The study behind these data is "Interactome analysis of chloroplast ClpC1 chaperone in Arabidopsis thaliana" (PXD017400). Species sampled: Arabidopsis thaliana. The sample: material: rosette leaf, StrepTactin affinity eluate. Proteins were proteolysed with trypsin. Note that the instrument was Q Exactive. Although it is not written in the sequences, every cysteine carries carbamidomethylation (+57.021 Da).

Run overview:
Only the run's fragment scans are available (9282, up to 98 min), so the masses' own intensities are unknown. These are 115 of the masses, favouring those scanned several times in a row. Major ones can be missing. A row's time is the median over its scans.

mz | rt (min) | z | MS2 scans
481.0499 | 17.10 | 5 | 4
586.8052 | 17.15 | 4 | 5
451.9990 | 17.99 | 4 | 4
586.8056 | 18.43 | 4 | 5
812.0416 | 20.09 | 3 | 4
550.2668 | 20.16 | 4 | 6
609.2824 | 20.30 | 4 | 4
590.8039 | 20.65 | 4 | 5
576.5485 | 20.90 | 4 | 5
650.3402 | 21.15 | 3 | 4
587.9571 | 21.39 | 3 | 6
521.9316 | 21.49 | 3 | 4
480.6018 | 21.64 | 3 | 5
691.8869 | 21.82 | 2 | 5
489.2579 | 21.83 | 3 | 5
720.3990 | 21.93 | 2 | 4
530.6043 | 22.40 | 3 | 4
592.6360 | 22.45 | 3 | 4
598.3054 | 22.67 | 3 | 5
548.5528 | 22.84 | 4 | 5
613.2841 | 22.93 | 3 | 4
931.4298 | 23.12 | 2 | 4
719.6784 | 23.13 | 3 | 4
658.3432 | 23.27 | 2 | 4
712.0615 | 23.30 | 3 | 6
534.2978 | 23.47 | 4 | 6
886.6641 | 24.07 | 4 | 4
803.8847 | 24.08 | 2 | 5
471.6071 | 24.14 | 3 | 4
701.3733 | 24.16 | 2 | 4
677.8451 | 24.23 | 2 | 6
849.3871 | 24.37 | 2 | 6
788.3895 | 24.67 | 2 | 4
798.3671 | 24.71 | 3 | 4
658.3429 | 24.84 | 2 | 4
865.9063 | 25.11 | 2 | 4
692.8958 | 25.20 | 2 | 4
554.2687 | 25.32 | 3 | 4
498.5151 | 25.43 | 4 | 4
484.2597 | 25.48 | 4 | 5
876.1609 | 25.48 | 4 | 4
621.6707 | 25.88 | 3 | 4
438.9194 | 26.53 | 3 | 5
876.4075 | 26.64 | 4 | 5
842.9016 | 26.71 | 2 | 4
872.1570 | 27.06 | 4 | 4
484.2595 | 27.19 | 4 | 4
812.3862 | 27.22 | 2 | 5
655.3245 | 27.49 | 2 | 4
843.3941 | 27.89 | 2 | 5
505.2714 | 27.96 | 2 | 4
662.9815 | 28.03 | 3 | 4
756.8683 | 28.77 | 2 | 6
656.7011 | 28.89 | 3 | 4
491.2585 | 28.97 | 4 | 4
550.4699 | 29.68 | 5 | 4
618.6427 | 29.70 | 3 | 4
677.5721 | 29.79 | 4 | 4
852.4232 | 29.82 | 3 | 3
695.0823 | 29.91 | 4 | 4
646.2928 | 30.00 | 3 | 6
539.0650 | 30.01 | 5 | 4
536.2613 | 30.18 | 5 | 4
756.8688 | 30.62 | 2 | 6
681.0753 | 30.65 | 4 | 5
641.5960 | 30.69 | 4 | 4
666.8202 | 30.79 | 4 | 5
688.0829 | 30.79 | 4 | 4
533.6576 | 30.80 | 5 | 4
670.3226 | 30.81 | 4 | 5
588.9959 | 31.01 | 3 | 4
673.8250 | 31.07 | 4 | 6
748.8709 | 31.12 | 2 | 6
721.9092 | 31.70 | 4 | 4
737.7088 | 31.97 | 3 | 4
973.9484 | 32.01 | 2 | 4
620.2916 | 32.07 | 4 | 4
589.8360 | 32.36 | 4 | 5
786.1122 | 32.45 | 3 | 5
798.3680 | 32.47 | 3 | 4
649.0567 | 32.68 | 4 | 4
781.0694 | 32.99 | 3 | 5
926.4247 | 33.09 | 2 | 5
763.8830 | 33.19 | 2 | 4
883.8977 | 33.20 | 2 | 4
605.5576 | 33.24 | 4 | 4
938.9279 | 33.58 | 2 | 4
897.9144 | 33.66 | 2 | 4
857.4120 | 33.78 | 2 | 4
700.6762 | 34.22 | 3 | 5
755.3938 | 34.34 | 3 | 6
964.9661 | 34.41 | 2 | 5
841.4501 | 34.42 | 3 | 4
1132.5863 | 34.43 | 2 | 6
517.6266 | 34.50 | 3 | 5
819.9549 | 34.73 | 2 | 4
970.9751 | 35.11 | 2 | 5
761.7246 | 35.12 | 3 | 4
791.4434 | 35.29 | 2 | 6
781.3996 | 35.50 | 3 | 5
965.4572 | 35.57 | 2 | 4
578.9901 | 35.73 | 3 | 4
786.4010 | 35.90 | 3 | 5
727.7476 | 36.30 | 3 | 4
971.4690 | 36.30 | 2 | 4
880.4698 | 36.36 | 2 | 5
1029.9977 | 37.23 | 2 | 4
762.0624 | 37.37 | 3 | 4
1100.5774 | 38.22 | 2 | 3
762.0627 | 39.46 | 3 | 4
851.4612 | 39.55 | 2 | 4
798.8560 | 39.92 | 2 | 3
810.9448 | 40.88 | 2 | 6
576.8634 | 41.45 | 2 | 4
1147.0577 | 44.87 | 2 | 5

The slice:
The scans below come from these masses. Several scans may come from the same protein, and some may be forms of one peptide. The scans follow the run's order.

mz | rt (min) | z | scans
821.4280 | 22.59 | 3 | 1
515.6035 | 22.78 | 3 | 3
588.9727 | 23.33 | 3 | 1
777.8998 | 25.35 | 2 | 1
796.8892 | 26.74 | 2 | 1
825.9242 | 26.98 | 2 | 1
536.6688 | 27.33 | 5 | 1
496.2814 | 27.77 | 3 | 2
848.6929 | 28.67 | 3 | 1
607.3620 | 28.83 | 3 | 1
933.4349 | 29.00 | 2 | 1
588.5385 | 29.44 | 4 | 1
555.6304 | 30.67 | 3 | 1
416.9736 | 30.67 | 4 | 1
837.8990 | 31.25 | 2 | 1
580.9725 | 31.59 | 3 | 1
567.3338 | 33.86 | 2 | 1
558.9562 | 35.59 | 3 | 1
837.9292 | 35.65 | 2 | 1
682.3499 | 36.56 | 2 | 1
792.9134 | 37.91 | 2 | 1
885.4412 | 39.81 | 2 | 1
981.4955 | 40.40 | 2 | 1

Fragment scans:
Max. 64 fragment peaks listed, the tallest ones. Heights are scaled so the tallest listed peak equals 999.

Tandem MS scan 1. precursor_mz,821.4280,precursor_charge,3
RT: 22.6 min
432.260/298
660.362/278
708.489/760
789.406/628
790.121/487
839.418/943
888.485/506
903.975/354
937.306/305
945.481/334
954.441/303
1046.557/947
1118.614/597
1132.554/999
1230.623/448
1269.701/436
Candidate: VVTELDKPSSSTTASAVELDREK - highly likely, 90%
From: Chlorophyllide a oxygenase, chloroplastic (CAO, Q9MBA1)
Fragment matches: 432.260 [y3] | 660.362 [y5] | 789.406 [y6] | 839.418 [y16(2+)] | 888.485 [y7] | 1046.557 [y9] | 1132.554 [y21(2+)]

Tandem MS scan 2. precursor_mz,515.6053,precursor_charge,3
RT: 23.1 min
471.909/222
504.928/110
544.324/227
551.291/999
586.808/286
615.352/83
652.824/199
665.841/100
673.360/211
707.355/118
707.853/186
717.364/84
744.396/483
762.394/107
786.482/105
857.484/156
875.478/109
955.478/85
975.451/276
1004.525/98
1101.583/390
Candidate: LQMAPELEKETGAK - highly likely, 90%
From: Formate dehydrogenase, chloroplastic/mitochondrial (FDH1, Q9S7E4)
Fragment matches: 551.291 [y10(2+)] | 586.808 [y11(2+)] | 707.355 [y13-18(2+)] | 707.853 [y13-17(2+)] | 762.394 [y7] | 875.478 [y8] | 1004.525 [y9] | 1101.583 [y10]

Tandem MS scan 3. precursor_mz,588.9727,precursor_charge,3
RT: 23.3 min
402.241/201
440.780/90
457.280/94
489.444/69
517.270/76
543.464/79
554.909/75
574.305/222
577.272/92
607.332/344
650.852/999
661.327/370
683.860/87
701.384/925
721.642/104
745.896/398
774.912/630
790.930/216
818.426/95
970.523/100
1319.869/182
Candidate: ESFTSSRPVLSGN[+0.9840]GVAR - highly likely, 90%
From: Phytochrome E (PHYE, P42498)
Fragment matches: 402.241 [y4] | 517.270 [y5] | 574.305 [y6] | 607.332 [y12(2+)] | 650.852 [y13(2+)] | 661.327 [y7] | 701.384 [y14(2+)] | 774.912 [y15(2+)] | 818.426 [y16(2+)] | 970.523 [y10]

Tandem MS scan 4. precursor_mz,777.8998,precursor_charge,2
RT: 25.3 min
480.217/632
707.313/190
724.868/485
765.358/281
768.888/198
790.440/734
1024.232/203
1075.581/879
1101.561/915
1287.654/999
Candidate: [-17.0265]-QRPDAVDSSSQILR - about even, 60%
From: Ubiquitin carboxyl-terminal hydrolase 26 (UBP26, Q9SCJ9), if the peptide is right
Fragment matches: 480.217 [b4] | 765.358 [b7] | 768.888 [prec-18(2+)] | 790.440 [y7] | 1075.581 [y10] | 1287.654 [y12]

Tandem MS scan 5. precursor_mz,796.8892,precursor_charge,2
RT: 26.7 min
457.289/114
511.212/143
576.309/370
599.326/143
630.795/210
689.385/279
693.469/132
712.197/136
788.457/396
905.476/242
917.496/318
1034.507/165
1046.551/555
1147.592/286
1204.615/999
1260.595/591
Candidate: ATSEGTEEVISDAVGK - highly likely, 90%
From: Vacuolar sorting protein 39 (VPS39, Q8L5Y0)
Fragment matches: 576.309 [y6] | 689.385 [y7] | 788.457 [y8] | 917.496 [y9] | 1046.551 [y10] | 1147.592 [y11] | 1204.615 [y12]

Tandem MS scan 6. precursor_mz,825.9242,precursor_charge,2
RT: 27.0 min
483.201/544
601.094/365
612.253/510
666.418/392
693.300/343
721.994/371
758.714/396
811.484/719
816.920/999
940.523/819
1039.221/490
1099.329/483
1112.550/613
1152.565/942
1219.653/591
Candidate: [-17.0265]-QLEEEVEVRGPPASK - highly likely, 90%
From: Glycine--tRNA ligase, chloroplastic/mitochondrial 2 (EDD1, Q8L785)
Fragment matches: 483.201 [b4] | 612.253 [b5] | 693.300 [b6-18] | 811.484 [y8] | 816.920 [prec-18(2+)] | 940.523 [y9] | 1152.565 [b10]

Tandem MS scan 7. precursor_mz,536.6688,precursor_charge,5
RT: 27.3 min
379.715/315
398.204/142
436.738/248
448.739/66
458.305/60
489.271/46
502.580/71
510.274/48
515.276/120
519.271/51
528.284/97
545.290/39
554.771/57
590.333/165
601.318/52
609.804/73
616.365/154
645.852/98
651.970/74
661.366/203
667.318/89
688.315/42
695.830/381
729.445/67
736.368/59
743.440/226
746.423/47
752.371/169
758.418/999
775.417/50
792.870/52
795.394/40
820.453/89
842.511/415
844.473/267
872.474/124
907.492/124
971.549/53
Candidate: FVDISKEDLELGDEDEVKDREAK - highly likely, 90%
From: Heat shock protein 90-5, chloroplastic (HSP90-5, Q9SIF2)
Fragment matches: 609.804 [y10(2+)] | 667.318 [y11(2+)] | 695.830 [y12(2+)] | 746.423 [y6] | 752.371 [y13(2+)]

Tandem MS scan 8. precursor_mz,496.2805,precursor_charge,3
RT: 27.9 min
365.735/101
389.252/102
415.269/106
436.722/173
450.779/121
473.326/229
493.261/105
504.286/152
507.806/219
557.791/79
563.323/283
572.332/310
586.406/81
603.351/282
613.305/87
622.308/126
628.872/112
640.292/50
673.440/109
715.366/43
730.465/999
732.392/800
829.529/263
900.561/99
Candidate: ETLENAVGSIGIRK - almost certain, 99%
From: 5-amino-6-(5-phospho-D-ribitylamino)uracil phosphatase, chloroplastic (PYRP2, Q9LDD5)
Fragment matches: 365.735 [y7(2+)] | 415.269 [y8(2+)] | 450.779 [y9(2+)] | 473.326 [y4] | 507.806 [y10(2+)] | 563.323 [y11-18(2+)] | 572.332 [y11(2+)] | 586.406 [y5] | 628.872 [y12(2+)] | 640.292 [b6-18] | 673.440 [y6] | 730.465 [y7] | 829.529 [y8] | 900.561 [y9]

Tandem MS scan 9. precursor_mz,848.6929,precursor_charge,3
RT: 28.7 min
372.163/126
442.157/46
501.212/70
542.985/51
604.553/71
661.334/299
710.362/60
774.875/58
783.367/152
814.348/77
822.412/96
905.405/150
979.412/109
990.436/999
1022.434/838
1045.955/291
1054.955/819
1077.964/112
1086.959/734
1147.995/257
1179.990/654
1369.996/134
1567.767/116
Candidate: NAWESM[+15.9949]DEEDERVDEYGLGQR - highly likely, 90%
From: Coatomer subunit gamma (At4g34450, Q0WW26)
Fragment matches: 372.163 [b3] | 501.212 [b4] | 661.334 [y11(2+)] | 783.367 [y13(2+)] | 822.412 [y7] | 905.405 [y15(2+)] | 990.436 [y17-64(2+)] | 1022.434 [y17(2+)] | 1054.955 [y18-64(2+)] | 1077.964 [y18-18(2+)] | 1086.959 [y18(2+)] | 1147.995 [y19-64(2+)] | 1179.990 [y19(2+)]

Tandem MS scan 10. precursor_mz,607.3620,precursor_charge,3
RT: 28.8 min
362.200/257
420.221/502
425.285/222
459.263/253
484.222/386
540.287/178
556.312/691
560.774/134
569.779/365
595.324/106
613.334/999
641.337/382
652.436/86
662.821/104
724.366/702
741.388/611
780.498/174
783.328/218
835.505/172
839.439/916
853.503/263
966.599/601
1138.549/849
Candidate: SVLQKPISLIQGPPGTGK - highly likely, 90%
From: Regulator of nonsense transcripts 1 homolog (UPF1, Q9FJR0)
Fragment matches: 362.200 [y4] | 459.263 [y5] | 556.312 [y6] | 595.324 [y7-18] | 613.334 [y7] | 724.366 [y8-17] | 741.388 [y8] | 835.505 [b8-18] | 853.503 [b8] | 966.599 [b9]
Probably mixed in: SLPAEWPSDPTTDIHR (3+, m/z 607.96): 540.287 [y4] | 641.337 [y5] | 839.439 [y7] | 1138.549 [y10]

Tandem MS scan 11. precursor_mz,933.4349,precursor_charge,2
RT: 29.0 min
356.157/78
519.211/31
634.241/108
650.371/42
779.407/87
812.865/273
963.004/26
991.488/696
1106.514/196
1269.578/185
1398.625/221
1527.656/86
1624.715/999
Candidate: IQPEEYDPDEYAIQR - almost certain, 99%
From: hypothetical protein (AT9943_LOCUS2717, A0A7G2E0N1)
Fragment matches: 519.211 [internal PEEY] | 634.241 [internal PEEYD] | 779.407 [y6] | 812.865 [y13(2+)] | 991.488 [y8] | 1106.514 [y9] | 1269.578 [y10] | 1398.625 [y11] | 1527.656 [y12] | 1624.715 [y13]

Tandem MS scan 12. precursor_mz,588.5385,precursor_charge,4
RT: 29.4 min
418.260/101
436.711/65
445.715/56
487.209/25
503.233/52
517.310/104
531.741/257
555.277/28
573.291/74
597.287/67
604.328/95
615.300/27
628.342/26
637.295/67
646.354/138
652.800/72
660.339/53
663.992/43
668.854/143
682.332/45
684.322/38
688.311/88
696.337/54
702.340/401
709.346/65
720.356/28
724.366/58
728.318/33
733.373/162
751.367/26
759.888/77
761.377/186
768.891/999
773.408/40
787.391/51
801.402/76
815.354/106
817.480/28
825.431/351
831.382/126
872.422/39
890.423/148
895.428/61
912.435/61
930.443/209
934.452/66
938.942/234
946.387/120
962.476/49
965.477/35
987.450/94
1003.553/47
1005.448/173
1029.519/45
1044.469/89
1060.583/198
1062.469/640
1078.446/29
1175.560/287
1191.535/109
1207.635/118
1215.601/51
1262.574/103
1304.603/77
Relative to scan 7, this peptide measures about 328.18 Da lighter. Moved by the same mass, divided by the ion's charge: scan 7's y10(2+) to 445.715 (y7(2+) here), y11(2+) to 503.233 (y8(2+) here), y12(2+) to 531.741 (y9(2+) here).
Candidate: FVDISKEDLELGDEDEVKDR - almost certain, 99%
From: Heat shock protein 90-5, chloroplastic (HSP90-5, Q9SIF2)
Fragment matches: 436.711 [y7-18(2+)] | 445.715 [y7(2+)] | 503.233 [y8(2+)] | 517.310 [y4] | 531.741 [y9(2+)] | 597.287 [y15(3+)] | 628.342 [y5-18] | 646.354 [y5] | 652.800 [y11(2+)] | 663.992 [y17(3+)] | 702.340 [y18(3+)] | 709.346 [y12(2+)] | 761.377 [y6] | 831.382 [y14(2+)] | 872.422 [y7-18] | 890.423 [y7] | 895.428 [y15(2+)] | 934.452 [b8] | 938.942 [y16(2+)] | 987.450 [y8-18] | 1005.448 [y8] | 1029.519 [b9-18] | 1044.469 [y9-18] | 1062.469 [y9] | 1175.560 [y10] | 1304.603 [y11]

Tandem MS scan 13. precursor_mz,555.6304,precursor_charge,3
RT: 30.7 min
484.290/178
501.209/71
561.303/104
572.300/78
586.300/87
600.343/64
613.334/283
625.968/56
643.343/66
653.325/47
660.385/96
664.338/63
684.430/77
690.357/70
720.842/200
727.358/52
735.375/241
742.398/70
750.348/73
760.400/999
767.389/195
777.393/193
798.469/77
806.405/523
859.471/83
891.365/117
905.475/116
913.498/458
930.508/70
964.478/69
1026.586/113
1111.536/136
Candidate: YSDKGLAAVFESHLK - highly likely, 90%
From: Pentatricopeptide repeat-containing protein At4g16390, chloroplastic (P67, Q8GWE0)
Fragment matches: 484.290 [y4] | 501.209 [internal FESH] | 613.334 [y5] | 664.338 [b6] | 735.375 [b7] | 742.398 [y6-18] | 760.400 [y6] | 806.405 [b8] | 859.471 [y7] | 905.475 [b9] | 930.508 [y8]

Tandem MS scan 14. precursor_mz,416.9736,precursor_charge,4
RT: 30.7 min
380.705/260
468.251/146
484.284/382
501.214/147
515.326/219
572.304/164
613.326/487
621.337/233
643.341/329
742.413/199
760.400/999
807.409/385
Same neutral mass as scan 13, at another charge and at about the same time. Recurring here: scan 13's y4, y5 and y6.
Candidate: YSDKGLAAVFESHLK - about even, 60%
From: Pentatricopeptide repeat-containing protein At4g16390, chloroplastic (P67, Q8GWE0), if the peptide is right
Fragment matches: 380.705 [y6(2+)] | 484.284 [y4] | 613.326 [y5] | 742.413 [y14-18(2+)] | 760.400 [y6]

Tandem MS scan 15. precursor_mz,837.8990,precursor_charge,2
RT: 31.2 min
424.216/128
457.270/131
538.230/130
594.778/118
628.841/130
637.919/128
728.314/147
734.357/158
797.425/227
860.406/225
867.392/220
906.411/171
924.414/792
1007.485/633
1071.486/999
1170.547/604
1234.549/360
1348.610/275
Candidate: ALAANYFGSEESM[+15.9949]LR - highly likely, 90%
From: Chaperone protein ClpD, chloroplastic (CLPD, P42762)
Fragment matches: 424.216 [b5-17] | 734.357 [b7-17] | 867.392 [y7] | 906.411 [y8-18] | 924.414 [y8] | 1007.485 [y9-64] | 1071.486 [y9] | 1170.547 [y10-64] | 1234.549 [y10]

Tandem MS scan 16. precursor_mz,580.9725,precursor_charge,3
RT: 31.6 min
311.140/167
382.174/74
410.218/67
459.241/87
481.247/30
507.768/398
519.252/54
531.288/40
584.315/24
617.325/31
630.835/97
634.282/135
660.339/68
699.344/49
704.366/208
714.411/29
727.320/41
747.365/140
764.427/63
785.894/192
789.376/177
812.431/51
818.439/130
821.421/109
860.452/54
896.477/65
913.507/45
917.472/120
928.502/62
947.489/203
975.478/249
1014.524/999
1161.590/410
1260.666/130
Candidate: VAYFVFPKEENELR - almost certain, 99%
From: Regulator of nonsense transcripts 1 homolog (UPF1, Q9FJR0)
Fragment matches: 311.140 [internal YF] | 459.241 [y7(2+)] | 481.247 [b4] | 507.768 [y8(2+)] | 531.288 [y4] | 630.835 [y10(2+)] | 660.339 [y5] | 704.366 [y11(2+)] | 785.894 [y12(2+)] | 789.376 [y6] | 821.421 [y13(2+)] | 917.472 [y7] | 1014.524 [y8] | 1161.590 [y9] | 1260.666 [y10]

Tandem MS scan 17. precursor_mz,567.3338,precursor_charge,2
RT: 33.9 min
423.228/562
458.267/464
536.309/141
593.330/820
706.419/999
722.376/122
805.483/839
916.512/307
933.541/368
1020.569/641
Candidate: LSQVLGIFEK - almost certain, 99%
From: Exportin-2 (CAS, Q9ZPY7)
Fragment matches: 423.228 [y3] | 458.267 [y8-18(2+)] | 536.309 [y4] | 593.330 [y5] | 706.419 [y6] | 805.483 [y7] | 916.512 [y8-17] | 933.541 [y8] | 1020.569 [y9]

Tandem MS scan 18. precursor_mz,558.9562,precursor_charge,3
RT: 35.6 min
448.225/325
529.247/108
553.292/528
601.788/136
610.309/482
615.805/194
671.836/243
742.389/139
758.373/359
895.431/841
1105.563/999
Candidate: DLNINPLHYDLYGK - highly likely, 90%
From: Formate--tetrahydrofolate ligase (THFS, Q9SPK5)
Fragment matches: 448.225 [y7(2+)] | 553.292 [y9(2+)] | 601.788 [y10-17(2+)] | 610.309 [y10(2+)] | 758.373 [y6] | 895.431 [y7] | 1105.563 [y9]

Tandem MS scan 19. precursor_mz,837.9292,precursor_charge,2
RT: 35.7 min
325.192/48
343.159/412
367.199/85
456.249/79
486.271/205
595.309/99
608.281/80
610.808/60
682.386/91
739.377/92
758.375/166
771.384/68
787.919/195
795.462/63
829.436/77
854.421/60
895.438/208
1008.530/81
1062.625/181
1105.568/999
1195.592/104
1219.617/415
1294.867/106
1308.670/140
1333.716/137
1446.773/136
The same neutral mass as scan 18, at another charge and at about the same time. Shared peaks include that scan's y6, y7 and y9.
Candidate: DLNINPLHYDLYGK - almost certain, 99%
From: Formate--tetrahydrofolate ligase (THFS, Q9SPK5)
Fragment matches: 325.192 [internal INP] | 343.159 [b3] | 367.199 [y3] | 456.249 [b4] | 595.309 [y5] | 739.377 [internal PLHYDL] | 758.375 [y6] | 829.436 [prec-17(2+)] | 895.438 [y7] | 1008.530 [y8] | 1105.568 [y9] | 1195.592 [b10] | 1219.617 [y10] | 1308.670 [b11] | 1446.773 [y12]

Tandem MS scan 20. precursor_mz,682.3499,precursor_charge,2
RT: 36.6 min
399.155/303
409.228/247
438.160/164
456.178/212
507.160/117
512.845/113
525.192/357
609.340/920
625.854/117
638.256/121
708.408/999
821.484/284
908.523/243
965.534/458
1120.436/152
Candidate: [-17.0265]-QADTGSIVSLYAR - highly likely, 90%
From: Protein transport protein SEC24 A (SEC24A, Q9SFU0)
Fragment matches: 399.155 [b4] | 409.228 [y3] | 438.160 [b5-18] | 456.178 [b5] | 525.192 [b6-18] | 609.340 [y5] | 708.408 [y6] | 821.484 [y7] | 908.523 [y8] | 965.534 [y9]

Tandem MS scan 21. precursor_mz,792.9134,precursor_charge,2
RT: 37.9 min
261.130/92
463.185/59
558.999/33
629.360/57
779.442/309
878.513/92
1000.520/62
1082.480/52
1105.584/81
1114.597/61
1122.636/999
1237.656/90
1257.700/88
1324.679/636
Candidate: IM[+15.9949]SDPFVGSLTFVR - highly likely, 90%
From: Elongation factor G, chloroplastic (CPEFG, Q9SI75)
Fragment matches: 261.130 [b2] | 463.185 [b4] | 779.442 [y7] | 878.513 [y8] | 1105.584 [y10-17] | 1122.636 [y10] | 1237.656 [y11] | 1324.679 [y12]

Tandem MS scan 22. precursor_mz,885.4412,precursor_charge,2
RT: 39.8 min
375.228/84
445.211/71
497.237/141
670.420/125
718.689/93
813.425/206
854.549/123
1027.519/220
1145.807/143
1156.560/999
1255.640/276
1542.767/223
Candidate: VEANTVEDVYQFVTR - highly likely, 90%
From: Glycine--tRNA ligase, chloroplastic/mitochondrial 2 (EDD1, Q8L785)
Fragment matches: 497.237 [b5-18] | 813.425 [y6] | 1027.519 [y8] | 1156.560 [y9] | 1255.640 [y10]

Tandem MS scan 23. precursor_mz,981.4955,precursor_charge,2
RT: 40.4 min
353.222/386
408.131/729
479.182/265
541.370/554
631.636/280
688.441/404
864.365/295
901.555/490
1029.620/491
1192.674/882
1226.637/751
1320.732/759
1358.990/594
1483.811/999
Candidate: YEDAYQYQNVFAPLIK - highly likely, 90%
From: Regulator of nonsense transcripts 1 homolog (UPF1, Q9FJR0)
Fragment matches: 479.182 [b4] | 541.370 [y5] | 688.441 [y6] | 901.555 [y8] | 1029.620 [y9] | 1192.674 [y10] | 1320.732 [y11] | 1483.811 [y12]

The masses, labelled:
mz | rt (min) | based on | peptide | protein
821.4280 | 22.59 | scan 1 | VVTELDKPSSSTTASAVELDREK | CAO
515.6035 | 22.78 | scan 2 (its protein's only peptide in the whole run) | LQMAPELEKETGAK | FDH1 (rests on one peptide)
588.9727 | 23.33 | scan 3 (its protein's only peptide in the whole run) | ESFTSSRPVLSGN[+0.9840]GVAR | PHYE (rests on one peptide)
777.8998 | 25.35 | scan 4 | [-17.0265]-QRPDAVDSSSQILR (uncertain) | UBP26, if the peptide is right
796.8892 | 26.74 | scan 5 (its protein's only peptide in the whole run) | ATSEGTEEVISDAVGK | VPS39 (rests on one peptide)
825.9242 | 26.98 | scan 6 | [-17.0265]-QLEEEVEVRGPPASK | EDD1
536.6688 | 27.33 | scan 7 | FVDISKEDLELGDEDEVKDREAK | HSP90-5
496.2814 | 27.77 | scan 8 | ETLENAVGSIGIRK | PYRP2
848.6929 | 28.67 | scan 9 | NAWESM[+15.9949]DEEDERVDEYGLGQR | At4g34450
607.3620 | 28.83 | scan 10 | SVLQKPISLIQGPPGTGK | UPF1
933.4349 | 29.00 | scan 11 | IQPEEYDPDEYAIQR | hypothetical protein (A0A7G2E0N1)
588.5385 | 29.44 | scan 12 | FVDISKEDLELGDEDEVKDR | HSP90-5
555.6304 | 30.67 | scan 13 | YSDKGLAAVFESHLK | P67
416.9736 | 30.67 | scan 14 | YSDKGLAAVFESHLK (uncertain) | P67, if the peptide is right
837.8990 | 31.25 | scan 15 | ALAANYFGSEESM[+15.9949]LR | CLPD
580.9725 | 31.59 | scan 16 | VAYFVFPKEENELR | UPF1
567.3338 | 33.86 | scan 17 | LSQVLGIFEK | CAS
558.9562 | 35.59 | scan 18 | DLNINPLHYDLYGK | THFS
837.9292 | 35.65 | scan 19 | DLNINPLHYDLYGK | THFS
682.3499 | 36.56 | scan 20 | [-17.0265]-QADTGSIVSLYAR | SEC24A
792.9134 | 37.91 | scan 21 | IM[+15.9949]SDPFVGSLTFVR | CPEFG
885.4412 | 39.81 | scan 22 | VEANTVEDVYQFVTR | EDD1
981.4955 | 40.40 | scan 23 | YEDAYQYQNVFAPLIK | UPF1

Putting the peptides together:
- Scans 6 and 22: 2 peptides of Glycine--tRNA ligase, chloroplastic/mitochondrial 2 (EDD1, Q8L785). These scans cover residues 445-459 and 895-909 of its 1067 residues.
- Scans 7 and 12: 2 peptides of Heat shock protein 90-5, chloroplastic (HSP90-5, Q9SIF2). These scans cover residues 584-606 of its 780 residues.
- Scans 10, 16 and 23: 3 peptides of Regulator of nonsense transcripts 1 homolog (UPF1, Q9FJR0). These scans cover residues 315-330, 361-374 and 499-516 of its 1254 residues.